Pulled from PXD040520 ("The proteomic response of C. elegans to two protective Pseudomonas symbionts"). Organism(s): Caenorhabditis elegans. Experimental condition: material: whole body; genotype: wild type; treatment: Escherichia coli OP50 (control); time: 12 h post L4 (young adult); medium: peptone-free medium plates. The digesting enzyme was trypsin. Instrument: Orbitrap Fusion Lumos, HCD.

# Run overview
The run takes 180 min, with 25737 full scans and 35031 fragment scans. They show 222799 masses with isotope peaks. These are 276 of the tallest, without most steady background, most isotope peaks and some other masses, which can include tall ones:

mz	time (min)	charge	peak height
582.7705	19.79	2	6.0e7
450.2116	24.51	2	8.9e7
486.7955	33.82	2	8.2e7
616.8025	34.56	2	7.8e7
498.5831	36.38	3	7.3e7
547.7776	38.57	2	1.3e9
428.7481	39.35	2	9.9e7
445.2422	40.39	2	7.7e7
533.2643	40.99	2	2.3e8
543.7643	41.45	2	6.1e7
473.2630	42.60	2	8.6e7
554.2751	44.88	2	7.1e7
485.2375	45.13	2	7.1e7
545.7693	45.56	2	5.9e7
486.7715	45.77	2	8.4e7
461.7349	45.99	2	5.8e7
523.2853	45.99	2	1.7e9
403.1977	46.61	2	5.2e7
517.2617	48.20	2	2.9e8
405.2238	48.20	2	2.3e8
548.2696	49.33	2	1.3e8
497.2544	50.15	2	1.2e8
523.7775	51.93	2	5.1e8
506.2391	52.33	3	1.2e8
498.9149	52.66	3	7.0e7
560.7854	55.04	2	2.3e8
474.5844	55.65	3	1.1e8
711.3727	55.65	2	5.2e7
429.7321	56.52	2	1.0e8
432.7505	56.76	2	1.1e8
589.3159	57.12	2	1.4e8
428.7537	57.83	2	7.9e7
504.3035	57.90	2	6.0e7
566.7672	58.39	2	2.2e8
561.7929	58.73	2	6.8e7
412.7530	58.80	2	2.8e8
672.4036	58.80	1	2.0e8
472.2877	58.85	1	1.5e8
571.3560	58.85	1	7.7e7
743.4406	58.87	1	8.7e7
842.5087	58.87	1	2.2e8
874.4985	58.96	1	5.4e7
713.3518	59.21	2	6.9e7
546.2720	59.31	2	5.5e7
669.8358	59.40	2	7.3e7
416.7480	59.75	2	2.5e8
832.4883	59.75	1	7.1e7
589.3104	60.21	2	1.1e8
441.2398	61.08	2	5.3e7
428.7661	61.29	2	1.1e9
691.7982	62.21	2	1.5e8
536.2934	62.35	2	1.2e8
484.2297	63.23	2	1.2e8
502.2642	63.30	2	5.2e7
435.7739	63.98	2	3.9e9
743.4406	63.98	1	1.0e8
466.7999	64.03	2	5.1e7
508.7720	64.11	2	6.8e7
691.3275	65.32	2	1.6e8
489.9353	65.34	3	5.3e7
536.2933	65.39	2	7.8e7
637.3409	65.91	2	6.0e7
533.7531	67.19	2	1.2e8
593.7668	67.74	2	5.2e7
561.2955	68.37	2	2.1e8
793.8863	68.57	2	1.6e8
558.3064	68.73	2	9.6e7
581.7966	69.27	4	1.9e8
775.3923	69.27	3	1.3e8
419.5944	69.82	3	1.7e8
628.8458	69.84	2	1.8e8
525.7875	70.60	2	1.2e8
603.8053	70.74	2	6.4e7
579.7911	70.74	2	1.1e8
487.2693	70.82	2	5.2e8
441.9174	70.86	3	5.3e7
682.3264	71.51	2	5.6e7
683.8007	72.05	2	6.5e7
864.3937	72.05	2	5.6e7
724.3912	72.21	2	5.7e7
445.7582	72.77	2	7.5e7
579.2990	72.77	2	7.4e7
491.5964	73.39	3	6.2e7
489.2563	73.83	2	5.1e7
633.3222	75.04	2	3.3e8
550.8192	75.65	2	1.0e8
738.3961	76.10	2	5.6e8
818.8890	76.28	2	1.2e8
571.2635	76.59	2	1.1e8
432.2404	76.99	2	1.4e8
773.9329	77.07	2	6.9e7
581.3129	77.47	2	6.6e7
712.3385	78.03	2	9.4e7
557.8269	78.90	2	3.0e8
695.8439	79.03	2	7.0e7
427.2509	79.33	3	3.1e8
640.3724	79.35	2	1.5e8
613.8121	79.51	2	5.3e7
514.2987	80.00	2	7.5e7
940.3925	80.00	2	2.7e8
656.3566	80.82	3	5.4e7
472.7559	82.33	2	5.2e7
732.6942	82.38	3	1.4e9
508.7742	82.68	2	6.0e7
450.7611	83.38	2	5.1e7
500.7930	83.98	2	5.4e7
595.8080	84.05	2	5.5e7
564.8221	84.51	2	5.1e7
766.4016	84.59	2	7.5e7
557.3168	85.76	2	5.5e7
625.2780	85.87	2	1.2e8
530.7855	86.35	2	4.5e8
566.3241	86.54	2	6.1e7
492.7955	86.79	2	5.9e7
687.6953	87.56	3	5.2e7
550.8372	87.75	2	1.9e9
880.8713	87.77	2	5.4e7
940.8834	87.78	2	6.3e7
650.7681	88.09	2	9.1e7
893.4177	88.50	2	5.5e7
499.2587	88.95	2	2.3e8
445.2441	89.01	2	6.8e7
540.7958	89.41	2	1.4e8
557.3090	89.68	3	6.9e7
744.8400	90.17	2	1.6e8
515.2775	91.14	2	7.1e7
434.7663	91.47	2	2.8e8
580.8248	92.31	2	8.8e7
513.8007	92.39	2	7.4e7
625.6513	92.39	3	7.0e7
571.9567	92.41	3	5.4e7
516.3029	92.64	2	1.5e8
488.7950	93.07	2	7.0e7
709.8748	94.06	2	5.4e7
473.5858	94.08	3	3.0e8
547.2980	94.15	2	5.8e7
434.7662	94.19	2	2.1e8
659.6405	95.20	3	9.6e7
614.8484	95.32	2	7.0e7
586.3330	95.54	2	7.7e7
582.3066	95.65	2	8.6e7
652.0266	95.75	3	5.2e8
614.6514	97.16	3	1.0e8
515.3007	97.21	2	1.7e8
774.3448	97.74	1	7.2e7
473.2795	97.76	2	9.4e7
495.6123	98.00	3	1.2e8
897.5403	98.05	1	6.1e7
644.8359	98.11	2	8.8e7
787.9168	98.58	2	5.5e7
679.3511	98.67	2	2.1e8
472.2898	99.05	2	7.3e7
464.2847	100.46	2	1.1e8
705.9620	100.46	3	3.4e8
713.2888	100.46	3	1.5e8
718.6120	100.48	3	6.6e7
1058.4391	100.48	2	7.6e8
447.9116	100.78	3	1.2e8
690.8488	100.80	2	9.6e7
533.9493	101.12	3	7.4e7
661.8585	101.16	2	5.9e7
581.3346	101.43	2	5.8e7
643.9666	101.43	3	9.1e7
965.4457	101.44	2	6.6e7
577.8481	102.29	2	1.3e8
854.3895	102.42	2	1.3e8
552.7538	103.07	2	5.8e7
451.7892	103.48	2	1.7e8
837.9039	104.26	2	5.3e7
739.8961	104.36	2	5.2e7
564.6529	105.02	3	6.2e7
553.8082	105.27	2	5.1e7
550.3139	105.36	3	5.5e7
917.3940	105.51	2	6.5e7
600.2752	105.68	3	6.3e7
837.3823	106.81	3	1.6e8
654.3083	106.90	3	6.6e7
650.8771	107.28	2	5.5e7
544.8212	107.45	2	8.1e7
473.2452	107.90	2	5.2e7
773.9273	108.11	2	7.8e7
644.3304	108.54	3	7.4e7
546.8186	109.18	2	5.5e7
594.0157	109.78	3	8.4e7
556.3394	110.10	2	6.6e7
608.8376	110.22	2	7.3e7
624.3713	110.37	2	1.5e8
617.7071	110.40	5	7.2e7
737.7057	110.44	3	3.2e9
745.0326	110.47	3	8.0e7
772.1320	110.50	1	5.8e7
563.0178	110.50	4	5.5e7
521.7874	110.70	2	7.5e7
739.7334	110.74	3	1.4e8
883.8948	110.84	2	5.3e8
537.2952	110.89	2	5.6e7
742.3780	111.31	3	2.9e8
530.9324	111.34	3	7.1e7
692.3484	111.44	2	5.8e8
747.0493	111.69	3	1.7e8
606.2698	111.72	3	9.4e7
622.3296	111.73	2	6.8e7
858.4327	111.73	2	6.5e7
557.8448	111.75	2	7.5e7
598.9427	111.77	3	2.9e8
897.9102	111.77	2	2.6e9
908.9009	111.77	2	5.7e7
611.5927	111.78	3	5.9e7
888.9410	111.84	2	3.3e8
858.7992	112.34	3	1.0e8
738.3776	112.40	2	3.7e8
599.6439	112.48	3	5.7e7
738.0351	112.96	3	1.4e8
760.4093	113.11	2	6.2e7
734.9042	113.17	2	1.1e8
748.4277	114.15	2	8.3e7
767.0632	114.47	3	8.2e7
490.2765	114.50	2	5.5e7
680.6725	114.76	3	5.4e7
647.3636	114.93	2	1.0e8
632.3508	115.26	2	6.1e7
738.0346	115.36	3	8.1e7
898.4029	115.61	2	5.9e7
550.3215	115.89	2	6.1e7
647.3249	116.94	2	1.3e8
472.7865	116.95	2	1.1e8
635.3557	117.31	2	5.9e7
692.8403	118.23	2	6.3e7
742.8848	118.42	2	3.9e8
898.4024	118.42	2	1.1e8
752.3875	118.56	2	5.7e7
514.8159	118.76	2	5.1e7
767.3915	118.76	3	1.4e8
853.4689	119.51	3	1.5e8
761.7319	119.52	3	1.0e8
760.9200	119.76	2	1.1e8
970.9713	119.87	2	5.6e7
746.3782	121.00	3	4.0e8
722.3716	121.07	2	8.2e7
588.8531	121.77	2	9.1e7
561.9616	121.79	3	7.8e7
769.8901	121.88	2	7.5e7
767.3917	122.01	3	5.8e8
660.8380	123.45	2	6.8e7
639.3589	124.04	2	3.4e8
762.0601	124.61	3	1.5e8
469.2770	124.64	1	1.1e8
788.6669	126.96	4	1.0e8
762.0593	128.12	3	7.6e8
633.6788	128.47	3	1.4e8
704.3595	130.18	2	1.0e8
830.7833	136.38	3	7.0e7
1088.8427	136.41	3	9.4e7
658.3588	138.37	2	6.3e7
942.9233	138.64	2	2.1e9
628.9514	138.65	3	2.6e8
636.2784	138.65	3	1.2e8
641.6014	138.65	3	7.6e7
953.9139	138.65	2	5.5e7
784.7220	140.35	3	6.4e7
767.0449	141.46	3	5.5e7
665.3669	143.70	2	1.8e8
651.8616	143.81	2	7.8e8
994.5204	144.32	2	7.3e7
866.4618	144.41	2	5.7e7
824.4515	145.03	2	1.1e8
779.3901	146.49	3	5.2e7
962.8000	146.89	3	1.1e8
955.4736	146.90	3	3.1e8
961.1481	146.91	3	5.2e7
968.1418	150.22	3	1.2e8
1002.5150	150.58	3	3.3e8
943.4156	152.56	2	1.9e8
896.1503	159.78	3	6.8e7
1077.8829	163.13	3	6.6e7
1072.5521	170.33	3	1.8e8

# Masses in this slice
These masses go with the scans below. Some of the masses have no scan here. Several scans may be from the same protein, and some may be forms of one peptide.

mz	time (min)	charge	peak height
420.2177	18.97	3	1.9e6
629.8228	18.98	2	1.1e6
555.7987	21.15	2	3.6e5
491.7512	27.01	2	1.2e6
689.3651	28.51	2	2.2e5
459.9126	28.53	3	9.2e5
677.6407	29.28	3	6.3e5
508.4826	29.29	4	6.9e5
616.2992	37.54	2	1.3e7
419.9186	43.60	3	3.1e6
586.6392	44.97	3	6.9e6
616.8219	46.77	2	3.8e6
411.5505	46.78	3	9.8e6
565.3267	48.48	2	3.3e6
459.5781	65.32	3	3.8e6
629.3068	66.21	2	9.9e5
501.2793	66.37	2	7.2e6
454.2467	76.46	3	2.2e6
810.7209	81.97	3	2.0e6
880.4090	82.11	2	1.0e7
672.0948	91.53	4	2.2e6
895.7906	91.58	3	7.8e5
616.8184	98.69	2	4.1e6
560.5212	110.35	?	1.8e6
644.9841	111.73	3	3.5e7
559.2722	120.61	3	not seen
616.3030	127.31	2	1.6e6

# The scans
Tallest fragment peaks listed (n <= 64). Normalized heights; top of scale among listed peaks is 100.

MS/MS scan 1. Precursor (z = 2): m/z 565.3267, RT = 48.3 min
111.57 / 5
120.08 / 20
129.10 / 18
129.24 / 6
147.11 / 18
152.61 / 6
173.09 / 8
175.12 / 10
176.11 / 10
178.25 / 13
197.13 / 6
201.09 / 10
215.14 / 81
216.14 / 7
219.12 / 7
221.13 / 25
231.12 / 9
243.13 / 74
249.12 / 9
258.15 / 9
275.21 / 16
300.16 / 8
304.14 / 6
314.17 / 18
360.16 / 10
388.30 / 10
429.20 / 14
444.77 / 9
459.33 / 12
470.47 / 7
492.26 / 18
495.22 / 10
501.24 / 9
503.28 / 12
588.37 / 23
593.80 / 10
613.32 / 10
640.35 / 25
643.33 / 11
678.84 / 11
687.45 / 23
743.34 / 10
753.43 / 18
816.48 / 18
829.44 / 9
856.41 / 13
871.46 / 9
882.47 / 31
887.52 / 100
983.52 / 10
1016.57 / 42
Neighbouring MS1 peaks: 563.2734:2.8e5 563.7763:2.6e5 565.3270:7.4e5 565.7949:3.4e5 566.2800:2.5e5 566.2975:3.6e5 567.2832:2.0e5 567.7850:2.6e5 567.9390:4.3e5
First choice: IEAEVEALKK (0.99)
From: Myosin-4 (unc-54, P02566)
Peak identities:
- y1-H2O+, 129.10
- y1+, 147.11
- int(EA-CO), 173.09
- int(EA), 201.09
- a2+, 215.14
- a2+ 13C, 216.14
- b2+, 243.13
- y2+, 275.21
- int(AEV), 300.16
- b3+, 314.17
- y3+, 388.30
- int(EAEV), 429.20
- y4+, 459.33
- y5+, 588.37
- y6+, 687.45
- y7+, 816.48
- y8+, 887.52
- y9+, 1016.57
Apparently also in the isolation window: FTELHDIQK/2 at m/z 565.80, with b2+ 249.12, y4+ 503.28, y5+ 640.35, y6+ 753.43, y7+ 882.47, y8+ 983.52

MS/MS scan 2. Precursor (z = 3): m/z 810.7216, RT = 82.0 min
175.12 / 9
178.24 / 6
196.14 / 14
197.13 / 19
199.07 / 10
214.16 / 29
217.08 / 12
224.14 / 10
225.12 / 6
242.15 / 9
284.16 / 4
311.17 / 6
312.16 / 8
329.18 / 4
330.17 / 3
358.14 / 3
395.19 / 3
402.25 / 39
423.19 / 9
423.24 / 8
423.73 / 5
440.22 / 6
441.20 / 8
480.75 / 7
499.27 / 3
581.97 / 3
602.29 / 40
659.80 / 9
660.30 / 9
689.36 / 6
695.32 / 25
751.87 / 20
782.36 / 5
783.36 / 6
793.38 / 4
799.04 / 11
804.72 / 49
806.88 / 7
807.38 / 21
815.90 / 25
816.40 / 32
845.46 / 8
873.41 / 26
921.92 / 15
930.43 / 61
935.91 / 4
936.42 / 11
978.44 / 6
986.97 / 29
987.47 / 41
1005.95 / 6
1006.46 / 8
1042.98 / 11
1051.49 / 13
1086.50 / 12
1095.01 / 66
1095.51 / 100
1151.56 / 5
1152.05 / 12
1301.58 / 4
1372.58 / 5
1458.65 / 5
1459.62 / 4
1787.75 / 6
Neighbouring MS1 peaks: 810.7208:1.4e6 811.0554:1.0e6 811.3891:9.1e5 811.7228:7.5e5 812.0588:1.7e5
First choice: QLSELNDQLADNEDRTADVQR (0.99)
From: Myosin-4 (unc-54, P02566)
Peak identities:
- y1+, 175.12
- int(SE-H2O), 199.07
- a2+, 214.16
- int(SE), 217.08
- b2-H2O+, 224.14
- b2-NH3+, 225.12
- b2+, 242.15
- b3-H2O+, 311.17
- b3-NH3+, 312.16
- b3+, 329.18
- int(LSE), 330.17
- int(NDQ), 358.14
- y3+, 402.25
- y7++, 423.24
- b4-H2O+, 440.22
- b4-NH3+, 441.20
- y8++, 480.75
- y4-H2O+, 499.27
- y10++, 602.29
- y11++, 659.80
- y11++ 13C, 660.30
- y6+, 689.36
- y12++, 695.32
- y13++, 751.87
- b7-H2O+, 782.36
- b7-NH3+, 783.36
- p-H2O+++, 804.72
- y14-H2O++, 806.88
- y14-NH3++, 807.38
- y14++, 815.90
- y14++ 13C, 816.40
- y7+, 845.46
- y15++, 873.41
- b16++, 921.92
- y16++, 930.43
- y17++, 986.97
- y17++ 13C, 987.47
- b18-H2O++, 1005.95
- y18-NH3++, 1042.98
- y18++, 1051.49
- y19-NH3++, 1086.50
- y19++, 1095.01
- y19++ 13C, 1095.51
- y20++, 1151.56
- y20++ 13C, 1152.05
- y11-NH3+, 1301.58

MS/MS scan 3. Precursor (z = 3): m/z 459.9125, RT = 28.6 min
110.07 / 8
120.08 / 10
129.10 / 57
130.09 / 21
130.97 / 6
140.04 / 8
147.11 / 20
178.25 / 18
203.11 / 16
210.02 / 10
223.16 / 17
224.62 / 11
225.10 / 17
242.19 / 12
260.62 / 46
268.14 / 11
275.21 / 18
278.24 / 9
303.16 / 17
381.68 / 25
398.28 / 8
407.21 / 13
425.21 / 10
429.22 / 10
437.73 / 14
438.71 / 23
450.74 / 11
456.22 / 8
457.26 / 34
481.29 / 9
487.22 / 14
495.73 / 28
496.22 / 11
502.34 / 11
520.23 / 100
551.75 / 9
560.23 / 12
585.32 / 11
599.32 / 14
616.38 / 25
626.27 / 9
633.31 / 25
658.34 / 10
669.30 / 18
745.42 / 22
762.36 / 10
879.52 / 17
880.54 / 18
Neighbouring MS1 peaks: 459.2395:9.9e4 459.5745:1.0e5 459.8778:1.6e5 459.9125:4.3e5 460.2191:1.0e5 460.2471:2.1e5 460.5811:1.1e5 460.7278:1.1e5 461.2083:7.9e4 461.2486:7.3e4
First choice: (-17.03)-QRHDLENNLKK (0.99)
From: Myosin-4 (unc-54, P02566)
Peak identities:
- immonium H, 110.07
- y1-H2O+, 129.10
- y1-NH3+, 130.09
- y1+, 147.11
- b3++, 203.11
- int(LK), 242.19
- b4++, 260.62
- b2+, 268.14
- y2+, 275.21
- b6++, 381.68
- b7++, 438.71
- b8-NH3++, 487.22
- b8++, 495.73
- y4+, 502.34
- b4+, 520.23
- y5+, 616.38
- b5+, 633.31
- y6+, 745.42
- b6+, 762.36

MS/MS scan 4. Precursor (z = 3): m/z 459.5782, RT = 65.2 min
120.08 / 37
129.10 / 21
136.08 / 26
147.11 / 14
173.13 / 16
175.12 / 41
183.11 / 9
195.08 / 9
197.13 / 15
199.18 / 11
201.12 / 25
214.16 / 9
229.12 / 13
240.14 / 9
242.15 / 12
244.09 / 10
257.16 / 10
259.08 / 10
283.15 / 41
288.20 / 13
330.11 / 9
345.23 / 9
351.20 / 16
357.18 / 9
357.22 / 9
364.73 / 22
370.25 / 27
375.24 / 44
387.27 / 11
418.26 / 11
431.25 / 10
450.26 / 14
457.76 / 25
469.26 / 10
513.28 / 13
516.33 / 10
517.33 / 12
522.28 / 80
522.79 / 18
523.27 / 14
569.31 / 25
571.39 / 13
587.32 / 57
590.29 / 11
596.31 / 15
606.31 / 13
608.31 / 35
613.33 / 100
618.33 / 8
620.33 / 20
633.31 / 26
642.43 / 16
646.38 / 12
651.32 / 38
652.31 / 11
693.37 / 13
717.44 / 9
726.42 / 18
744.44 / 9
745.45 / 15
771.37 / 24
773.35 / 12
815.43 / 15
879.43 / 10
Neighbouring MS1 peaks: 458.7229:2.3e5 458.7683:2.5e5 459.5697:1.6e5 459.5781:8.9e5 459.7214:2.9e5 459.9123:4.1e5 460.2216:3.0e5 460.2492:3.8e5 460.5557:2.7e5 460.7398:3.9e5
First choice: KQIQDLEM(+15.99)SLR (0.99)
From: Myosin-4 (unc-54, P02566)
Peak identities:
- b2-H2O++, 120.08
- y1+, 175.12
- b2-NH3+, 240.14
- b2+, 257.16
- y2+, 288.20
- int(IQD), 357.18
- y3-H2O+, 357.22
- b3+, 370.25
- y3+, 375.24
- y4+, 522.28
- y5-CH4SO+, 587.32
- b5-NH3+, 596.31
- b5+, 613.33
- y5-H2O+, 633.31
- y5+, 651.32
- b6+, 726.42
- y7-CH4SO+, 815.43
- y7+, 879.43

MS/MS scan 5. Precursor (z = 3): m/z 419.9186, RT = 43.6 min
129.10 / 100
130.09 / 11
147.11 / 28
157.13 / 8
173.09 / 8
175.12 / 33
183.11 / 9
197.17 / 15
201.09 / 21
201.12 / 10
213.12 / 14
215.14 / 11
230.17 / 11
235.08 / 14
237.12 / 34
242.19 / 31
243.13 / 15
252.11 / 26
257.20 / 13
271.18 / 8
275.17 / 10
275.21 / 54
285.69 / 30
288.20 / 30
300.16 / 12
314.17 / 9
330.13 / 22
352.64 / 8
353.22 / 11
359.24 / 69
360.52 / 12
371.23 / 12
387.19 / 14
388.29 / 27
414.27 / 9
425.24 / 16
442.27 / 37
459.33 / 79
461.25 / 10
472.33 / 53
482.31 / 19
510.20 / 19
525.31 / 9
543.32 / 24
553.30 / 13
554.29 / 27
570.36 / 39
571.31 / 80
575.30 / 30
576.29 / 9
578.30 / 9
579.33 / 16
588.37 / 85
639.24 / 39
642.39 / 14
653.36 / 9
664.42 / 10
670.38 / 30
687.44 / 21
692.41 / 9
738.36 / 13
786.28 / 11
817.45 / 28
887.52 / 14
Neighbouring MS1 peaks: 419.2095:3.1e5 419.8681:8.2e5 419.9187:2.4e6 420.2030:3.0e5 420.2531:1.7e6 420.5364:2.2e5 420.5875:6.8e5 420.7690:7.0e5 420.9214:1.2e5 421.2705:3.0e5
Relative to scan 1, this peptide measures about 128.10 Da heavier. The peaks in common include that scan's y1+, y2+, y3+, y4+, y5+, y6+ and y8+. Shifted by that mass: that scan's b2+ to 371.23 (b3+ here), b3+ to 442.27 (b4+ here).
First choice: KIEAEVEALKK (0.99)
From: Myosin-4 (unc-54, P02566)
Peak identities:
- y1-H2O+, 129.10
- y1-NH3+, 130.09
- y1+, 147.11
- int(EA-CO), 173.09
- int(EA), 201.09
- b4-NH3++, 213.12
- int(IE-CO), 215.14
- y4++, 230.17
- b2+, 242.19
- int(IE), 243.13
- y2-H2O+, 257.20
- y2+, 275.21
- y5-H2O++, 285.69
- int(AEV), 300.16
- int(IEA), 314.17
- int(EAE), 330.13
- b3-H2O+, 353.22
- b3+, 371.23
- y3+, 388.29
- a4+, 414.27
- b4-NH3+, 425.24
- b4+, 442.27
- y4+, 459.33
- a5+, 543.32
- b5-H2O+, 553.30
- b5-NH3+, 554.29
- y5-H2O+, 570.36
- b5+, 571.31
- y5+, 588.37
- a6+, 642.39
- b6-NH3+, 653.36
- b6+, 670.38
- y6+, 687.44
- y8+, 887.52

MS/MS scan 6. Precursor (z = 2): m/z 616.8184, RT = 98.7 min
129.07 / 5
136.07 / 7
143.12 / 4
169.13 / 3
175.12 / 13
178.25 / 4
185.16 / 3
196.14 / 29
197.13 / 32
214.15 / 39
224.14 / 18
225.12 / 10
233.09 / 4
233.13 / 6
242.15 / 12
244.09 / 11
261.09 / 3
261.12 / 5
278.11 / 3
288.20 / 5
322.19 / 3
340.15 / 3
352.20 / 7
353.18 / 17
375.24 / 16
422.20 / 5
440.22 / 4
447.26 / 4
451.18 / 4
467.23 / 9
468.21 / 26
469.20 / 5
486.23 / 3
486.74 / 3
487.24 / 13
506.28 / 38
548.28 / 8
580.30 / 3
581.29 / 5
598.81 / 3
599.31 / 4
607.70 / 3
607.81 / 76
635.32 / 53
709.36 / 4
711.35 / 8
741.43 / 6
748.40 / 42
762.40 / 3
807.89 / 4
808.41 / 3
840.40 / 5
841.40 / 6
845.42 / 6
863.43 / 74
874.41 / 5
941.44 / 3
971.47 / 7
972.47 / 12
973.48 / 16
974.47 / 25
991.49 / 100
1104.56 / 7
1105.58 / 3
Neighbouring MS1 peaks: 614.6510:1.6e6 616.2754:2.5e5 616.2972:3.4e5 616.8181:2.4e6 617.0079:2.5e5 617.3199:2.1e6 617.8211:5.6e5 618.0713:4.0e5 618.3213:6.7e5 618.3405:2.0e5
Against scan 4, this peptide measures about 144.09 Da lighter. The peaks in common include that scan's y1+, y2+ and y3+.
First choice: QIQDLEMSLR (0.99)
From: Myosin-4 (unc-54, P02566)
Peak identities:
- y1+, 175.12
- a2+, 214.15
- b2-H2O+, 224.14
- b2-NH3+, 225.12
- int(EM-CO), 233.09
- b2+, 242.15
- int(QD), 244.09
- int(EM), 261.09
- y2+, 288.20
- b3-H2O+, 352.20
- b3-NH3+, 353.18
- y3+, 375.24
- b4-H2O+, 467.23
- b4-NH3+, 468.21
- y8-H2O++, 487.24
- y4+, 506.28
- b5-NH3+, 581.29
- p-H2O++, 607.81
- y5+, 635.32
- b6-H2O+, 709.36
- y6+, 748.40
- b7-H2O+, 840.40
- y7-H2O+, 845.42
- y7+, 863.43
- y8-H2O+, 973.48
- y8-NH3+, 974.47
- y8+, 991.49
- y9+, 1104.56

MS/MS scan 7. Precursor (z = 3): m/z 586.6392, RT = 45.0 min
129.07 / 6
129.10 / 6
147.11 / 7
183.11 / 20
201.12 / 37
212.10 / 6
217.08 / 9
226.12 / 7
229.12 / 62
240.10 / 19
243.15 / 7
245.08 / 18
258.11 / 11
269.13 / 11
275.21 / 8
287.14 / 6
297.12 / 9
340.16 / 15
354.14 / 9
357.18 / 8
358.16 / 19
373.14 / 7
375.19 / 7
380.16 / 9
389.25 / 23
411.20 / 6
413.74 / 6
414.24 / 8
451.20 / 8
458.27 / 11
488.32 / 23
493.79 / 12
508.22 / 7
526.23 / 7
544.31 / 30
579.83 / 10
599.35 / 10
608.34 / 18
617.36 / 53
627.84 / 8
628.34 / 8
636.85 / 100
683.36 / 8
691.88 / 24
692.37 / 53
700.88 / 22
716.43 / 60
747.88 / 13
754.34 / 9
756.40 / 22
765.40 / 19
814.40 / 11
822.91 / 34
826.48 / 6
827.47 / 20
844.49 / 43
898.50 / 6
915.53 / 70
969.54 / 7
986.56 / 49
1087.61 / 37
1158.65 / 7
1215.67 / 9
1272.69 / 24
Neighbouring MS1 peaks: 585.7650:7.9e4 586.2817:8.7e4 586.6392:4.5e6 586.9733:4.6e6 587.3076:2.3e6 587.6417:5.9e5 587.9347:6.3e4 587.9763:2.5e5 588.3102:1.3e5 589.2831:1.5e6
First choice: LDEQGGATAAQVEVNKK (0.99)
From: Myosin-4 (unc-54, P02566)
Peak identities:
- int(GA), 129.07
- y1-H2O+, 129.10
- y1+, 147.11
- a2+, 201.12
- int(DE-CO), 217.08
- b2+, 229.12
- int(EQ-H2O), 240.10
- int(NK), 243.15
- int(DE), 245.08
- int(EQ), 258.11
- y2+, 275.21
- int(GGAT), 287.14
- int(QVE), 357.18
- b3+, 358.16
- int(DEQ), 373.14
- y3+, 389.25
- y7-H2O++, 413.74
- y7-NH3++, 414.24
- y8++, 458.27
- y4+, 488.32
- y9++, 493.79
- y10++, 544.31
- y11++, 579.83
- y12++, 608.34
- y5+, 617.36
- y13-H2O++, 627.84
- y13-NH3++, 628.34
- y13++, 636.85
- y14-H2O++, 691.88
- y14-NH3++, 692.37
- y14++, 700.88
- y6+, 716.43
- b8-H2O+, 754.34
- y15-H2O++, 756.40
- y15++, 765.40
- y16-NH3++, 814.40
- y16++, 822.91
- y7-H2O+, 826.48
- y7-NH3+, 827.47
- y7+, 844.49
- y8-NH3+, 898.50
- y8+, 915.53
- y9-NH3+, 969.54
- y9+, 986.56
- y10+, 1087.61
- y11+, 1158.65
- y12+, 1215.67
- y13+, 1272.69

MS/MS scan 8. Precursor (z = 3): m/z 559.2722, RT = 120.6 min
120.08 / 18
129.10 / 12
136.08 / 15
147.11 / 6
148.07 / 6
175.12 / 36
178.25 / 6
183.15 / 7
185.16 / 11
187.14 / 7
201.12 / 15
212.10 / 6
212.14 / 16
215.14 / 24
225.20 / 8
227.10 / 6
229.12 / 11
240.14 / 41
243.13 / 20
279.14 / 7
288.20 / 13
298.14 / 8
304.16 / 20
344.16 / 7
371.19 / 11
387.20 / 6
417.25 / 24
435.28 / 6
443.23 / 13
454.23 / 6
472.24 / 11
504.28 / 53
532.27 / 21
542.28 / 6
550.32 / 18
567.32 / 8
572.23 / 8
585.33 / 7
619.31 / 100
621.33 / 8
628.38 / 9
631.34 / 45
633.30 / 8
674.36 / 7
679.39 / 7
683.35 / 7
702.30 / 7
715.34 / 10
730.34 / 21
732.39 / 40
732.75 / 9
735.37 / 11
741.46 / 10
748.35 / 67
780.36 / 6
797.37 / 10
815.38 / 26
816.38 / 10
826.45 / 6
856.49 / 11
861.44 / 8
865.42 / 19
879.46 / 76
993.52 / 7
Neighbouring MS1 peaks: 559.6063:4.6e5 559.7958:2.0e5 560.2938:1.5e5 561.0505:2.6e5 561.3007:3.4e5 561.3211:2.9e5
First choice: LEQTLDDLEDSLER (0.99)
From: Myosin-4 (unc-54, P02566)
Peak identities:
- y1+, 175.12
- int(SL), 201.12
- a2+, 215.14
- int(LD), 229.12
- b2+, 243.13
- y2+, 304.16
- b3+, 371.19
- y3+, 417.25
- b4-H2O+, 454.23
- b4+, 472.24
- y4+, 504.28
- b5-H2O+, 567.32
- b5+, 585.33
- y5+, 619.31
- y6-H2O+, 730.34
- y6+, 748.35
- b7-H2O+, 797.37
- b7+, 815.38
- y7+, 861.44

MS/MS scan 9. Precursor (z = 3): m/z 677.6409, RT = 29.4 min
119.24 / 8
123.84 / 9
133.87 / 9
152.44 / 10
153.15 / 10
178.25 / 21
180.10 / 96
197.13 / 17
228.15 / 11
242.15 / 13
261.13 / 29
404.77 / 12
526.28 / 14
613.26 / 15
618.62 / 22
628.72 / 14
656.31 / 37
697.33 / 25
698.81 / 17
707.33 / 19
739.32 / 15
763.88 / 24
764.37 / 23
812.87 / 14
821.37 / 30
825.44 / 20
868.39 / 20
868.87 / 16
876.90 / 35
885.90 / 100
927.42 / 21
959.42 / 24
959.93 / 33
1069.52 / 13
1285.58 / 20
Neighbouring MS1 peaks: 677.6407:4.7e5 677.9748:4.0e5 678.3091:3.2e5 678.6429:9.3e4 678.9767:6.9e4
First choice: LM(+15.99)EDLQSEEDKGNHQNK (0.99)
From: Myosin-4 (unc-54, P02566)
Peak identities:
- b2-CH4SO+, 197.13
- int(LQ), 242.15
- b2+, 261.13
- y4+, 526.28
- p-CH4SO+++, 656.31
- y6+, 697.33
- y12-NH3++, 698.81
- y12++, 707.33
- y13++, 763.88
- y14-NH3++, 812.87
- y14++, 821.37
- y7+, 825.44
- y15-H2O++, 876.90
- y15++, 885.90
- y16-CH4SO++, 927.42
- y16++, 959.42
- y16++ 13C, 959.93
- y9+, 1069.52
- y11+, 1285.58

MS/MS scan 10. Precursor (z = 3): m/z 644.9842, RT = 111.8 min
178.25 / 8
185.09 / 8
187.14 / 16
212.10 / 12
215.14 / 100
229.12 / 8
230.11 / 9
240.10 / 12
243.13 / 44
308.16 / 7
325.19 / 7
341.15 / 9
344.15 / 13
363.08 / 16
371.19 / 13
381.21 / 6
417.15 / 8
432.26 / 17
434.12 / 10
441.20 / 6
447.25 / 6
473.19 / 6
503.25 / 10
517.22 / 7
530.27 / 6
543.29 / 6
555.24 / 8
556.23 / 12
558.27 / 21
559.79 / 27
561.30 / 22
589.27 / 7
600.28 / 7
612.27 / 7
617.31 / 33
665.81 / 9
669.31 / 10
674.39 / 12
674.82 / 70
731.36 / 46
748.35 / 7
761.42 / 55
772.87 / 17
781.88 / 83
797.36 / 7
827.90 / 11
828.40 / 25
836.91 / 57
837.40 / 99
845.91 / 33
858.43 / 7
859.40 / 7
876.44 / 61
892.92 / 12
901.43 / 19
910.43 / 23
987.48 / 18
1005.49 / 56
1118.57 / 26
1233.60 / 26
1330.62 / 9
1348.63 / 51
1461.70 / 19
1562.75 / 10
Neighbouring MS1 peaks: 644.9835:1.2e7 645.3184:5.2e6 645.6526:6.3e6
Compared with scan 8, the neutral mass is about 257.14 Da heavier. The peaks in common include that scan's b2+ and b3+. Moved by the same mass: that scan's y1+ to 432.26 (y3+ here), y2+ to 561.30 (y4+ here), y3+ to 674.39 (y5+ here), y4+ to 761.42 (y6+ here), y5+ to 876.44 (y7+ here).
First choice: LEQTLDDLEDSLEREK (0.99)
From: Myosin-4 (unc-54, P02566)
Peak identities:
- int(QT-H2O), 212.10
- a2+, 215.14
- int(LD), 229.12
- int(QT), 230.11
- b2+, 243.13
- int(LDD), 344.15
- b3+, 371.19
- y6++, 381.21
- y3+, 432.26
- int(DDLE), 473.19
- y8++, 503.25
- y4-H2O+, 543.29
- y9++, 559.79
- y4+, 561.30
- y10++, 617.31
- y11-H2O++, 665.81
- y5+, 674.39
- y11++, 674.82
- y12++, 731.36
- y6+, 761.42
- y13-H2O++, 772.87
- y13++, 781.88
- b7-H2O+, 797.36
- y14-H2O++, 836.91
- y14-NH3++, 837.40
- y14++, 845.91
- y7-H2O+, 858.43
- y7+, 876.44
- y15-H2O++, 901.43
- y15++, 910.43
- y8-H2O+, 987.48
- y8+, 1005.49
- y9+, 1118.57
- y10+, 1233.60
- y11-H2O+, 1330.62
- y11+, 1348.63
- y12+, 1461.70
- y13+, 1562.75

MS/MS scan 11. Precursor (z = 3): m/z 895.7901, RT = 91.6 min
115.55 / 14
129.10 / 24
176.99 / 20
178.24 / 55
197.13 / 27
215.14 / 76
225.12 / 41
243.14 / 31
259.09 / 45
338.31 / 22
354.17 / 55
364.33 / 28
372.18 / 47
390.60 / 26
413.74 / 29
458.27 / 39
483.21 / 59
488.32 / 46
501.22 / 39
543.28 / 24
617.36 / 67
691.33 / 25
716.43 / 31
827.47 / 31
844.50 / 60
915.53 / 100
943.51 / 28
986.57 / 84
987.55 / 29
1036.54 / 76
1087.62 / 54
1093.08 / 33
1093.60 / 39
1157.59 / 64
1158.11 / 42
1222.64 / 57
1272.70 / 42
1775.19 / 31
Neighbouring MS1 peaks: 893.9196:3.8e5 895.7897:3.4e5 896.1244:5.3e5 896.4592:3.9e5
Against scan 7, the neutral mass is about 927.45 Da heavier. Recurring here: scan 7's y5+, y6+, y7+, y8+, y8++, y9+, y10+ and y13+.
First choice: ELEELGEKLDEQGGATAAQVEVNKK (0.99)
From: Myosin-4 (unc-54, P02566)
Peak identities:
- y1-H2O+, 129.10
- a2+, 215.14
- b2-H2O+, 225.12
- b2+, 243.14
- int(EE), 259.09
- b3-H2O+, 354.17
- b3+, 372.18
- y7-H2O++, 413.74
- y8++, 458.27
- b4-H2O+, 483.21
- y4+, 488.32
- b4+, 501.22
- y5+, 617.36
- y6+, 716.43
- y7-NH3+, 827.47
- y7+, 844.50
- y8+, 915.53
- y18++, 943.51
- y9+, 986.57
- y20++, 1036.54
- y10+, 1087.62
- y21++, 1093.08
- y22++, 1157.59
- y13+, 1272.70

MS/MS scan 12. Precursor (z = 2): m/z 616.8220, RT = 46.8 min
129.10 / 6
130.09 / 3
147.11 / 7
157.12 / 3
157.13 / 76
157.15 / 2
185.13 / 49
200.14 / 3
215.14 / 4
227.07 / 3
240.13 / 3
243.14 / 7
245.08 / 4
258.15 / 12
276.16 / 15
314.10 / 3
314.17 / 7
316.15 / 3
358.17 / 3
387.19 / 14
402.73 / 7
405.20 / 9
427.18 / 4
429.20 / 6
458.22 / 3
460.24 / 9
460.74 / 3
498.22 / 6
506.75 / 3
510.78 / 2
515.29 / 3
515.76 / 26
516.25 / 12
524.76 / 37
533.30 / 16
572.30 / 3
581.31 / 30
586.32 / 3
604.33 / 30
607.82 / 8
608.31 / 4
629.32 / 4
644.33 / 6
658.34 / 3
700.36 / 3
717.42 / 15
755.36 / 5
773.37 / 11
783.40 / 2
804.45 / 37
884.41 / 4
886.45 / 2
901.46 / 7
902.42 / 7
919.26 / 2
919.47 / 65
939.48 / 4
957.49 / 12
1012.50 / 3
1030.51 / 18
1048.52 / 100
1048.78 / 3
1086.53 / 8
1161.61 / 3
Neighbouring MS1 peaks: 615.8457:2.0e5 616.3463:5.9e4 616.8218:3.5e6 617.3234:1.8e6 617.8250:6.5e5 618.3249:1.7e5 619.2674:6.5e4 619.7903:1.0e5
First choice: ALEDSLAKEEK (0.99)
From: Myosin-4 (unc-54, P02566)
Peak identities:
- y1-H2O+, 129.10
- y1-NH3+, 130.09
- y1+, 147.11
- a2+, 157.13
- b2+, 185.13
- int(AK), 200.14
- int(LE-CO), 215.14
- int(ED-H2O), 227.07
- int(LE), 243.14
- int(ED), 245.08
- y2-H2O+, 258.15
- y2+, 276.16
- b3+, 314.17
- int(DSL), 316.15
- int(LED), 358.17
- y3-H2O+, 387.19
- y7++, 402.73
- y3+, 405.20
- b4+, 429.20
- int(AKEE), 458.22
- y8++, 460.24
- b5-H2O+, 498.22
- y4-H2O+, 515.29
- y9-H2O++, 515.76
- y9-NH3++, 516.25
- y9++, 524.76
- y4+, 533.30
- y10-H2O++, 572.30
- y10++, 581.31
- y5-H2O+, 586.32
- y5+, 604.33
- p-H2O++, 607.82
- p-NH3++, 608.31
- b6+, 629.32
- b7+, 700.36
- y6+, 717.42
- y7+, 804.45
- y8-H2O+, 901.46
- y8+, 919.47
- b9-H2O+, 939.48
- b9+, 957.49
- y9-H2O+, 1030.51
- y9+, 1048.52
- b10+, 1086.53
- y10+, 1161.61

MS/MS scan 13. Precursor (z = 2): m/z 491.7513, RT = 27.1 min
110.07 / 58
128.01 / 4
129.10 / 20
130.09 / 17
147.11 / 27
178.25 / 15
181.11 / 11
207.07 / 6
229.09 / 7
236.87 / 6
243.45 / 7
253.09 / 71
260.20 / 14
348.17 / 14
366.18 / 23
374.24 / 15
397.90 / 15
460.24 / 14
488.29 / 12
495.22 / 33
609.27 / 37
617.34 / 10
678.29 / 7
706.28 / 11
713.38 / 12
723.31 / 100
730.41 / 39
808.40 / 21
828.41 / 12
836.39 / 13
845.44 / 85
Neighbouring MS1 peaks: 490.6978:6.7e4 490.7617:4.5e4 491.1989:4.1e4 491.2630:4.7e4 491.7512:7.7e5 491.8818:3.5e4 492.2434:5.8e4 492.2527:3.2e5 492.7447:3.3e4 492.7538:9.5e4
First choice: HDLENNLK (0.99)
From: Myosin-4 (unc-54, P02566)
Peak identities:
- immonium H, 110.07
- y1-H2O+, 129.10
- y1-NH3+, 130.09
- y1+, 147.11
- int(NN), 229.09
- b2+, 253.09
- y2+, 260.20
- b3-H2O+, 348.17
- b3+, 366.18
- y3+, 374.24
- y4+, 488.29
- b4+, 495.22
- b5+, 609.27
- b6-NH3+, 706.28
- y6-NH3+, 713.38
- b6+, 723.31
- y6+, 730.41
- a7+, 808.40
- y7-NH3+, 828.41
- b7+, 836.39
- y7+, 845.44

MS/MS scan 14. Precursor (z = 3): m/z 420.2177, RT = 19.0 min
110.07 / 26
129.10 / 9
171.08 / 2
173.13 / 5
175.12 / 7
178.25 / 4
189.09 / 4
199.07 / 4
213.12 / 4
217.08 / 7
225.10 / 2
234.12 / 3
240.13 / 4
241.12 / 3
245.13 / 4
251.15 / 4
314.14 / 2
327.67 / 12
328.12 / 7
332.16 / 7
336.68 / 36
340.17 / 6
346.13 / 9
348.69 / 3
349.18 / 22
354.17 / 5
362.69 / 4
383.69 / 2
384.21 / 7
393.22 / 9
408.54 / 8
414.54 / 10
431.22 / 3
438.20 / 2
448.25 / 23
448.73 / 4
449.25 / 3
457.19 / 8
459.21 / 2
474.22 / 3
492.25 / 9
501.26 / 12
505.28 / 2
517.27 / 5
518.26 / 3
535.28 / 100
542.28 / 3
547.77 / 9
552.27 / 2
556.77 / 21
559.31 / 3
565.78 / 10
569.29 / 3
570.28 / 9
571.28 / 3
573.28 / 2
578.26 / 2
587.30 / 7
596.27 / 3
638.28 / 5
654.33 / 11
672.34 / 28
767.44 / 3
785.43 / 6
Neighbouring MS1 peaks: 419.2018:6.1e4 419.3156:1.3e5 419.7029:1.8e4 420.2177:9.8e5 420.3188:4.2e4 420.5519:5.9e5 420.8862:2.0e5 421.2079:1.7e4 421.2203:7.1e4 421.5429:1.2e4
First choice: KESELHSVSSR (0.99)
From: Myosin-4 (unc-54, P02566)
Peak identities:
- immonium H, 110.07
- y1+, 175.12
- int(ES-CO), 189.09
- int(ES-H2O), 199.07
- int(ES), 217.08
- int(HS), 225.10
- b2-H2O+, 240.13
- b2-NH3+, 241.12
- y2-NH3+, 245.13
- int(LH), 251.15
- y6-H2O++, 327.67
- int(ESE-H2O), 328.12
- y3-NH3+, 332.16
- y6++, 336.68
- int(ESE), 346.13
- y3+, 349.18
- b6-NH3++, 354.17
- b6++, 362.69
- y7-H2O++, 384.21
- y7++, 393.22
- p-NH3+++, 414.54
- y4+, 448.25
- y8-H2O++, 448.73
- b4-NH3+, 457.19
- int(ESEL), 459.21
- b4+, 474.22
- y9-H2O++, 492.25
- y9++, 501.26
- y5-H2O+, 517.27
- y5-NH3+, 518.26
- y5+, 535.28
- y10-H2O++, 556.77
- a5+, 559.31
- y10++, 565.78
- b5-H2O+, 569.29
- b5-NH3+, 570.28
- b5+, 587.30
- y6-H2O+, 654.33
- y6+, 672.34
- y7+, 785.43

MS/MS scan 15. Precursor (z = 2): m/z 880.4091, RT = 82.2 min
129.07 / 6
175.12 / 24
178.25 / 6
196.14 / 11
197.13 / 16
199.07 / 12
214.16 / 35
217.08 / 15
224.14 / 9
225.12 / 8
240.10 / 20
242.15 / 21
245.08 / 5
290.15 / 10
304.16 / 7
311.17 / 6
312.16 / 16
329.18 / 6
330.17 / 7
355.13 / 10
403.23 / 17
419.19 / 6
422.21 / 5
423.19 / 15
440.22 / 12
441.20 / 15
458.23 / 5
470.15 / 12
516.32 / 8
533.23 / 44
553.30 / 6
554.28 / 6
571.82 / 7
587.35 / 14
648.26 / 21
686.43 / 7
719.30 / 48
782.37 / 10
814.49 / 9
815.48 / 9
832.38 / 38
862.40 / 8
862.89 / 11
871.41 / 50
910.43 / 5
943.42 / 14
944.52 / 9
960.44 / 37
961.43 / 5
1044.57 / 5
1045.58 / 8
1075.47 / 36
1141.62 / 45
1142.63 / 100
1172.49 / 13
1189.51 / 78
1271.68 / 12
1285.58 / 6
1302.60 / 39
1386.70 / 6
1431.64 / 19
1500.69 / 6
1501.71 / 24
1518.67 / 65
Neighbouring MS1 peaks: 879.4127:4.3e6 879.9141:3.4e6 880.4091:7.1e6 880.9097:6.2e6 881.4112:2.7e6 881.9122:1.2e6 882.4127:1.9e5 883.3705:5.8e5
Relative to scan 2, the neutral mass is about 670.34 Da lighter. Shared peaks include that scan's b2+, b3+ and y1+.
First choice: QLSELNDQLADNEDR (0.99)
From: Myosin-4 (unc-54, P02566)
Peak identities:
- y1+, 175.12
- int(SE-H2O), 199.07
- a2+, 214.16
- int(SE), 217.08
- b2-H2O+, 224.14
- b2-NH3+, 225.12
- b2+, 242.15
- int(ED), 245.08
- y2+, 290.15
- b3-H2O+, 311.17
- b3-NH3+, 312.16
- b3+, 329.18
- int(LSE), 330.17
- y3+, 419.19
- b4-H2O+, 440.22
- b4-NH3+, 441.20
- b4+, 458.23
- y4+, 533.23
- b5-H2O+, 553.30
- b5-NH3+, 554.28
- y5+, 648.26
- y6+, 719.30
- b7-H2O+, 782.37
- y7+, 832.38
- p-H2O++, 871.41
- b8-H2O+, 910.43
- y8-NH3+, 943.42
- y8+, 960.44
- y9+, 1075.47
- y10-NH3+, 1172.49
- y10+, 1189.51
- y11+, 1302.60
- y12+, 1431.64
- y13+, 1518.67
Apparently also in the isolation window: EQDDEPTEQVAIVER/2 at m/z 879.41, with y2+ 304.16, y3+ 403.23, y4+ 516.32, y5+ 587.35, y6+ 686.43, y9+ 1044.57, y10+ 1141.62

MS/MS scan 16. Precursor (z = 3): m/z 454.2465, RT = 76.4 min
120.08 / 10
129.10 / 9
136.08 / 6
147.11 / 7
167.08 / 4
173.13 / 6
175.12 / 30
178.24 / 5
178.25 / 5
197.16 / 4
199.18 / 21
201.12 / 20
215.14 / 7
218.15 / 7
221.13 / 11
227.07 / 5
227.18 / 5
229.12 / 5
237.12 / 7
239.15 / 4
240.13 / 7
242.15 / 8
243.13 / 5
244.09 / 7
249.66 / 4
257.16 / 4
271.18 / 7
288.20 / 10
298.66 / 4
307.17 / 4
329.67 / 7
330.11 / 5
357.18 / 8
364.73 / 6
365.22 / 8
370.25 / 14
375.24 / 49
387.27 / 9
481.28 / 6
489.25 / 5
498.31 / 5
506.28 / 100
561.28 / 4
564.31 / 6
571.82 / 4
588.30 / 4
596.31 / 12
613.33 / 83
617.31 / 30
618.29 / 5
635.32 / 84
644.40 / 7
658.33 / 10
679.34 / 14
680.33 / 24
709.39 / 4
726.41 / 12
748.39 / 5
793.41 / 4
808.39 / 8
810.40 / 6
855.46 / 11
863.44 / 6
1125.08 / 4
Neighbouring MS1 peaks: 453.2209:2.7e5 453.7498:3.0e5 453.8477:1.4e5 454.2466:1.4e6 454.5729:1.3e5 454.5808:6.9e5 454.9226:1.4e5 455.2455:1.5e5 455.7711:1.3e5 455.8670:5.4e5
Compared with scan 4, this peptide measures about 16.00 Da lighter. Shared peaks include scan 4's b2+, b3+, b5+, b6+, y1+, y2+ and y3+. Shifted by that mass: that scan's y4+ to 506.28, y5+ to 635.32, y7+ to 863.44.
First choice: KQIQDLEMSLR (0.99)
From: Myosin-4 (unc-54, P02566)
Peak identities:
- b2-H2O++, 120.08
- int(SL-CO), 173.13
- y1+, 175.12
- int(SL), 201.12
- int(LE-CO), 215.14
- int(DL), 229.12
- b2-H2O+, 239.15
- b2-NH3+, 240.13
- int(QI), 242.15
- int(LE), 243.13
- int(QD), 244.09
- b4++, 249.66
- b2+, 257.16
- y2-NH3+, 271.18
- y2+, 288.20
- b5-NH3++, 298.66
- b5++, 307.17
- int(IQD), 357.18
- b3+, 370.25
- y3+, 375.24
- b4-NH3+, 481.28
- y4-NH3+, 489.25
- b4+, 498.31
- y4+, 506.28
- b5-NH3+, 596.31
- b5+, 613.33
- y5-H2O+, 617.31
- y5-NH3+, 618.29
- y5+, 635.32
- b6-NH3+, 709.39
- b6+, 726.41
- y6+, 748.39
- b7+, 855.46
- y7+, 863.44

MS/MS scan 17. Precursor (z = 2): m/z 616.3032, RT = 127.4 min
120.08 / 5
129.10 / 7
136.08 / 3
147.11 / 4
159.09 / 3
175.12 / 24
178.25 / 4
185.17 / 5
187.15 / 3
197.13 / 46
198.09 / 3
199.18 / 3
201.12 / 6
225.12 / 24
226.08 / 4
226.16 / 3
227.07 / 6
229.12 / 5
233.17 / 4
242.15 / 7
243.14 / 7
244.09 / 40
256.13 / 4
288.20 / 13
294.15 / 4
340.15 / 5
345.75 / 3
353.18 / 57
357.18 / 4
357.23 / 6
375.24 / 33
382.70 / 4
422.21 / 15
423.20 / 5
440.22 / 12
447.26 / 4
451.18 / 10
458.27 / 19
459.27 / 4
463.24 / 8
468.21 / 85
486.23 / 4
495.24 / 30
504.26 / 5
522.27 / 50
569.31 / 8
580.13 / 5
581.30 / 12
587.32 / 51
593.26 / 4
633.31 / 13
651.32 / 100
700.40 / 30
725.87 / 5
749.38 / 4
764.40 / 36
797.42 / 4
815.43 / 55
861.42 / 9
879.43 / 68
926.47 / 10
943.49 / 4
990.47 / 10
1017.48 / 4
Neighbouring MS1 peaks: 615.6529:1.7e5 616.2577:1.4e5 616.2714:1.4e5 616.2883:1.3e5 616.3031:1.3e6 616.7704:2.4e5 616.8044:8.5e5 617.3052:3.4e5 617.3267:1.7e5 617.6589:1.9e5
Compared with scan 6, the neutral mass is about 1.03 Da lighter. Shared peaks include scan 6's y1+, y2+ and y3+.
First choice: (-17.03)-QIQDLEM(+15.99)SLR (0.99)
From: Myosin-4 (unc-54, P02566)
Peak identities:
- y1+, 175.12
- a2+, 197.13
- int(SL), 201.12
- b2+, 225.12
- int(DL), 229.12
- int(IQ), 242.15
- int(LE), 243.14
- int(QD), 244.09
- y2+, 288.20
- b3+, 353.18
- int(IQD), 357.18
- y3-H2O+, 357.23
- y3+, 375.24
- y6++, 382.70
- y7++, 440.22
- b4-NH3+, 451.18
- y4-CH4SO+, 458.27
- b4+, 468.21
- y8-H2O++, 495.24
- y4-H2O+, 504.26
- y4+, 522.27
- b5+, 581.30
- y5-CH4SO+, 587.32
- y5-H2O+, 633.31
- y5+, 651.32
- y6-CH4SO+, 700.40
- y6+, 764.40
- y7-CH4SO+, 815.43
- y7-H2O+, 861.42
- y7+, 879.43
- y8-CH4SO+, 943.49
- y8-NH3+, 990.47

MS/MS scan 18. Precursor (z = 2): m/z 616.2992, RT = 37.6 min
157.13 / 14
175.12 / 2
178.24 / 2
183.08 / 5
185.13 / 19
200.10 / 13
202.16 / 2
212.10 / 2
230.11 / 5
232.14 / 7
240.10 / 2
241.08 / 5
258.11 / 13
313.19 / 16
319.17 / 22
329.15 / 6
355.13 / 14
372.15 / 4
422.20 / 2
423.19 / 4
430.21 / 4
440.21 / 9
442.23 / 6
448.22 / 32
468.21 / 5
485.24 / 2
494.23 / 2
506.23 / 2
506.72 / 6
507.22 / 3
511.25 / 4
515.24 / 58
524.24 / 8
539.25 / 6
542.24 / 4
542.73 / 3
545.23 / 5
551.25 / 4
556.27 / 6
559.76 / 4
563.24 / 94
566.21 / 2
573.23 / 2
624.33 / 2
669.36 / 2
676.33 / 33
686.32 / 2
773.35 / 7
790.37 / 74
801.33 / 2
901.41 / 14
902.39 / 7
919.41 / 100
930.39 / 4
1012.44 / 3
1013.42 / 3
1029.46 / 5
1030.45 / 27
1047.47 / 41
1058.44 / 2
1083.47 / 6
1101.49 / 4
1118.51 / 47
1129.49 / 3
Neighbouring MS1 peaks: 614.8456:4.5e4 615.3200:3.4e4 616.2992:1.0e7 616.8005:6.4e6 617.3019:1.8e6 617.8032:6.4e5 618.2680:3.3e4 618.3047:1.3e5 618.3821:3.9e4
First choice: IAQENIDESGR (0.99)
From: Myosin-4 (unc-54, P02566)
Peak identities:
- a2+, 157.13
- y1+, 175.12
- b2+, 185.13
- int(AQ), 200.10
- int(QE-CO), 230.11
- y2+, 232.14
- int(QE-H2O), 240.10
- int(QE), 258.11
- b3+, 313.19
- y3+, 319.17
- int(AQE), 329.15
- int(QEN), 372.15
- y4-H2O+, 430.21
- b4+, 442.23
- y4+, 448.22
- int(QENI), 485.24
- y9-H2O++, 515.24
- y9++, 524.24
- b5-NH3+, 539.25
- y5-H2O+, 545.23
- y10-NH3++, 551.25
- b5+, 556.27
- y10++, 559.76
- y5+, 563.24
- b6+, 669.36
- y6+, 676.33
- y7-NH3+, 773.35
- y7+, 790.37
- y8-H2O+, 901.41
- y8-NH3+, 902.39
- y8+, 919.41
- y9-H2O+, 1029.46
- y9-NH3+, 1030.45
- y9+, 1047.47
- y10-NH3+, 1101.49
- y10+, 1118.51

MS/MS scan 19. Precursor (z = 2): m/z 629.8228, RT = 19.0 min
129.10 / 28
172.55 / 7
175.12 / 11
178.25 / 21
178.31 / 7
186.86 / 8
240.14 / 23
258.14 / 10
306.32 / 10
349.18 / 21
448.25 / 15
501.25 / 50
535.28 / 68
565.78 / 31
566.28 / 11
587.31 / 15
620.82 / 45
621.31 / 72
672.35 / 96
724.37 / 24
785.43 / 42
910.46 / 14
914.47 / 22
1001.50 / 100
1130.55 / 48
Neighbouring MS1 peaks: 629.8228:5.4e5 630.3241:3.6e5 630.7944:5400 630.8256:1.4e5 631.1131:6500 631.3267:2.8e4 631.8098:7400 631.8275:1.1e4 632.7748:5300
Same neutral mass as scan 14, at another charge and at about the same time. Shared peaks include scan 14's y1+, y3+, y4+, y5+, y6+, y7+, y9++ and y10++.
First choice: KESELHSVSSR (0.99)
From: Myosin-4 (unc-54, P02566)
Peak identities:
- y1+, 175.12
- b2-H2O+, 240.14
- b2+, 258.14
- y3+, 349.18
- y4+, 448.25
- y9++, 501.25
- y5+, 535.28
- y10++, 565.78
- b5+, 587.31
- p-H2O++, 620.82
- p-NH3++, 621.31
- y6+, 672.35
- b6+, 724.37
- y7+, 785.43
- b8+, 910.46
- y8+, 914.47
- y9+, 1001.50
- y10+, 1130.55

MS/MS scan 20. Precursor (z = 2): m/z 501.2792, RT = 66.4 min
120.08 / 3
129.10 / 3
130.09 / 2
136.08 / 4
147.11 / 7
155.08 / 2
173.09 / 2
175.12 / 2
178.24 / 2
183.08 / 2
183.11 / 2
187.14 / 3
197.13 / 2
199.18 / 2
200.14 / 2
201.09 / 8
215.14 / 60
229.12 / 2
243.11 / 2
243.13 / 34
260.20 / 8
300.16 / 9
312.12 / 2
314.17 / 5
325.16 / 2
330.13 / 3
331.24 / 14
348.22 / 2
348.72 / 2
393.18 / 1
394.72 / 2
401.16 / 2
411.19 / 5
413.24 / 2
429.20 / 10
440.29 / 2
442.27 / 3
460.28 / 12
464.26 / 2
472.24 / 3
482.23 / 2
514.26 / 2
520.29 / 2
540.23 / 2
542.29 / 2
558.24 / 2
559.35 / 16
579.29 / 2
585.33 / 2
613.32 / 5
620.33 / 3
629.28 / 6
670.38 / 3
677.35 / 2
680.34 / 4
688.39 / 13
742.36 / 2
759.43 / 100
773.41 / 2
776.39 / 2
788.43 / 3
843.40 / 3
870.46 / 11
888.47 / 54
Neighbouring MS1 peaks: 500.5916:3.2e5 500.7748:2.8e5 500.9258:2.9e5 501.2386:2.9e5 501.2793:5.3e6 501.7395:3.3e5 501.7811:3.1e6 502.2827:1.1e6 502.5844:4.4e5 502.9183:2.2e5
Relative to scan 1, this peptide measures about 128.09 Da lighter. Shared peaks include scan 1's b2+, b3+ and y1+. Moved by the same mass: scan 1's y3+ to 260.20 (y2+ here), y4+ to 331.24 (y3+ here), y5+ to 460.28 (y4+ here), y6+ to 559.35 (y5+ here), y7+ to 688.39 (y6+ here).
First choice: IEAEVEALK (0.99)
From: Myosin-4 (unc-54, P02566)
Peak identities:
- y1-H2O+, 129.10
- y1-NH3+, 130.09
- y1+, 147.11
- int(EA-CO), 173.09
- int(EA-H2O), 183.08
- int(EA), 201.09
- a2+, 215.14
- int(EV), 229.12
- b2+, 243.13
- y2+, 260.20
- int(AEV), 300.16
- int(EAE-H2O), 312.12
- b3+, 314.17
- int(EAE), 330.13
- y3+, 331.24
- int(VEAL), 413.24
- int(EAEV), 429.20
- y4-H2O+, 442.27
- y4+, 460.28
- b5+, 542.29
- y5+, 559.35
- y6-H2O+, 670.38
- y6+, 688.39
- b7+, 742.36
- y7+, 759.43
- y8-H2O+, 870.46
- y8+, 888.47

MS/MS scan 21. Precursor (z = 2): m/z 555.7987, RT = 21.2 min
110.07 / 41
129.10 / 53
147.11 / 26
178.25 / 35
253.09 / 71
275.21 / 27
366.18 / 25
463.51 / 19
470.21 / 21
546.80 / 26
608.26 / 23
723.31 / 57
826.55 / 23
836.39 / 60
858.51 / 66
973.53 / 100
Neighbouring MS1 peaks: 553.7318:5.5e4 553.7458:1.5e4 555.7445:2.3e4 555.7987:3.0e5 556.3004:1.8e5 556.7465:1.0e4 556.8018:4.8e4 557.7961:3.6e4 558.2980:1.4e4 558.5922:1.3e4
Compared with scan 13, this peptide measures about 128.09 Da heavier. Shared peaks include scan 13's b2+, b3+, b6+, b7+ and y1+. Moved by the same mass: scan 13's y6+ to 858.51 (y7+ here), y7+ to 973.53 (y8+ here).
First choice: HDLENNLKK (0.99)
From: Myosin-4 (unc-54, P02566)
Peak identities:
- immonium H, 110.07
- y1-H2O+, 129.10
- y1+, 147.11
- b2+, 253.09
- y2+, 275.21
- b3+, 366.18
- p-H2O++, 546.80
- b6+, 723.31
- b7+, 836.39
- y7+, 858.51
- y8+, 973.53

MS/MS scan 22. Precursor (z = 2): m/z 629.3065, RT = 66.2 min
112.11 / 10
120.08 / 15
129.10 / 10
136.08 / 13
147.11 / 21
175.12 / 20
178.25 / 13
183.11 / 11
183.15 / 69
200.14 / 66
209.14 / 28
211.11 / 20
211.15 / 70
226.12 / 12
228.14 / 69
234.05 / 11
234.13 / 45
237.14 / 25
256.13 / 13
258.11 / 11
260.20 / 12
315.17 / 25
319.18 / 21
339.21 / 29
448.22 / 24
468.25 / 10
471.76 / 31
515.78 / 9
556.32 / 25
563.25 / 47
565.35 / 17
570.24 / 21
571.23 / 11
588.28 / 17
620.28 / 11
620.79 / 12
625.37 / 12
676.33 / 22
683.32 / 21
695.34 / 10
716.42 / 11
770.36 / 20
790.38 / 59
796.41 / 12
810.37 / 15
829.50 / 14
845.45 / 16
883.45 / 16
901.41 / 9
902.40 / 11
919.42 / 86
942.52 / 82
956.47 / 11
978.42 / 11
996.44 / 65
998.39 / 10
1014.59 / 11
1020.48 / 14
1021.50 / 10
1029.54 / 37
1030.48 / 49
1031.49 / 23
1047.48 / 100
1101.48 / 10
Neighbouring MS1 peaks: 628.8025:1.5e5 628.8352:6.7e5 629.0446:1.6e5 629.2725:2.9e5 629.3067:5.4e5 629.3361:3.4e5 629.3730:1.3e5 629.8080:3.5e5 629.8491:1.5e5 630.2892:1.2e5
Against scan 18, the neutral mass is about 26.01 Da heavier. The peaks in common include scan 18's y1+, y3+, y4+, y5+, y6+, y7+, y8+ and y9+. Shifted by that mass: scan 18's b2+ to 211.15, b3+ to 339.21, b4+ to 468.25.
First choice: (+26.02)-IAQENIDESGR (0.85)
From: Myosin-4 (unc-54, P02566)
Peak identities:
- a1+, 112.11
- y1+, 175.12
- a2+, 183.15
- b2+, 211.15
- y3+, 319.18
- b3+, 339.21
- y4+, 448.22
- b4+, 468.25
- y5+, 563.25
- y6+, 676.33
- y7+, 790.38
- y8-H2O+, 901.41
- y8-NH3+, 902.40
- y8+, 919.42
- y9+, 1047.48
- y10-NH3+, 1101.48

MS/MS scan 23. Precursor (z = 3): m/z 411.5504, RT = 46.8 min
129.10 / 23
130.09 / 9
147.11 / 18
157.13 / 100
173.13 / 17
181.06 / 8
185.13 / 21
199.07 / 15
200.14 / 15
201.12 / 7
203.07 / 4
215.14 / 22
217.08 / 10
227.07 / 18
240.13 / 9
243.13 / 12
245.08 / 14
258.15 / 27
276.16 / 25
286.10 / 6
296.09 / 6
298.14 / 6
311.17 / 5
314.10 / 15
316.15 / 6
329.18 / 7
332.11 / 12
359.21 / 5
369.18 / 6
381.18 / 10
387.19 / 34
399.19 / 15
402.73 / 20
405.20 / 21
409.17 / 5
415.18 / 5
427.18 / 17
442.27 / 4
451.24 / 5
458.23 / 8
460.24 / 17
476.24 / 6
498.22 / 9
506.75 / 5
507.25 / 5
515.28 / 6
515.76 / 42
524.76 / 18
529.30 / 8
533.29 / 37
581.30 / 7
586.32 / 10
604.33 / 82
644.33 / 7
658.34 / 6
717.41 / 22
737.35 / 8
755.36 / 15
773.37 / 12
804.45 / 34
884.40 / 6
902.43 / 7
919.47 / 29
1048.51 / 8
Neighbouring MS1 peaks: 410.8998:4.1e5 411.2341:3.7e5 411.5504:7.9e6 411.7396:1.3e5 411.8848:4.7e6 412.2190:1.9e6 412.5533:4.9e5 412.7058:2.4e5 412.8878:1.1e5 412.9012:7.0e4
The same neutral mass as scan 12, in a different charge state and at about the same time. Shared peaks include scan 12's y6+, y7+, y7++, y8+, y8++, y9+, y9++ and y10++.
First choice: ALEDSLAKEEK (0.99)
From: Myosin-4 (unc-54, P02566)
Peak identities:
- y1-H2O+, 129.10
- y1-NH3+, 130.09
- y1+, 147.11
- a2+, 157.13
- int(SL-CO), 173.13
- b2+, 185.13
- int(AK), 200.14
- int(SL), 201.12
- int(DS), 203.07
- int(LE-CO), 215.14
- int(ED-CO), 217.08
- int(ED-H2O), 227.07
- int(LE), 243.13
- int(ED), 245.08
- y2-H2O+, 258.15
- y2+, 276.16
- int(DSL-H2O), 298.14
- int(AKE-H2O), 311.17
- int(EDS-H2O), 314.10
- int(DSL), 316.15
- int(AKE), 329.18
- int(EDS), 332.11
- y6++, 359.21
- y3-H2O+, 387.19
- y7++, 402.73
- y3+, 405.20
- int(LAKE), 442.27
- y8-H2O++, 451.24
- int(AKEE), 458.23
- y8++, 460.24
- b5-H2O+, 498.22
- y4-H2O+, 515.28
- y9-H2O++, 515.76
- y9++, 524.76
- y4+, 533.29
- y10++, 581.30
- y5-H2O+, 586.32
- y5+, 604.33
- y6+, 717.41
- y7+, 804.45
- y8+, 919.47
- y9+, 1048.51

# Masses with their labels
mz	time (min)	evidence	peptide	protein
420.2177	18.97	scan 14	KESELHSVSSR	unc-54
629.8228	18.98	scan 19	KESELHSVSSR	unc-54
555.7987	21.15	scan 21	HDLENNLKK	unc-54
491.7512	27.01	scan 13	HDLENNLK	unc-54
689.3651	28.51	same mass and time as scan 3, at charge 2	(-17.03)-QRHDLENNLKK	unc-54
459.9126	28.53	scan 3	(-17.03)-QRHDLENNLKK	unc-54
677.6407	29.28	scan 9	LM(+15.99)EDLQSEEDKGNHQNK	unc-54
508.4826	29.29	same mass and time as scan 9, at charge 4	LM(+15.99)EDLQSEEDKGNHQNK	unc-54
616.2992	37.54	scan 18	IAQENIDESGR	unc-54
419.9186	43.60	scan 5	KIEAEVEALKK	unc-54
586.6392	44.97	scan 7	LDEQGGATAAQVEVNKK	unc-54
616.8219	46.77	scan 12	ALEDSLAKEEK	unc-54
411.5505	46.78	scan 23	ALEDSLAKEEK	unc-54
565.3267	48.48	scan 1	IEAEVEALKK	unc-54
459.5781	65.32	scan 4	KQIQDLEM(+15.99)SLR	unc-54
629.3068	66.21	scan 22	(+26.02)-IAQENIDESGR	unc-54
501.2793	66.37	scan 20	IEAEVEALK	unc-54
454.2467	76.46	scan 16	KQIQDLEMSLR	unc-54
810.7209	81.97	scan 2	QLSELNDQLADNEDRTADVQR	unc-54
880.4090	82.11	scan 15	QLSELNDQLADNEDR	unc-54
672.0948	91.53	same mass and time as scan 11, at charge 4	ELEELGEKLDEQGGATAAQVEVNKK	unc-54
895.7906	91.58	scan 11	ELEELGEKLDEQGGATAAQVEVNKK	unc-54
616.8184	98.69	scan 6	QIQDLEMSLR	unc-54
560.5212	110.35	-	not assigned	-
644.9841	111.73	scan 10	LEQTLDDLEDSLEREK	unc-54
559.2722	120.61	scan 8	LEQTLDDLEDSLER	unc-54
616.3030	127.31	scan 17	(-17.03)-QIQDLEM(+15.99)SLR	unc-54

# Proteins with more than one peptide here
- Scans 1, 2, 3, 4, 5, 6, 7, 8, 9, 10, 11, 12, 13, 14, 15, 16, 17, 18, 19, 20, 21, 22 and 23: 18 peptides of Myosin-4 (unc-54, P02566). These scans cover residues 867-877, 927-947, 951-971, 1015-1031, 1036-1051, 1070-1102 and 1151-1175 of its 1963 residues.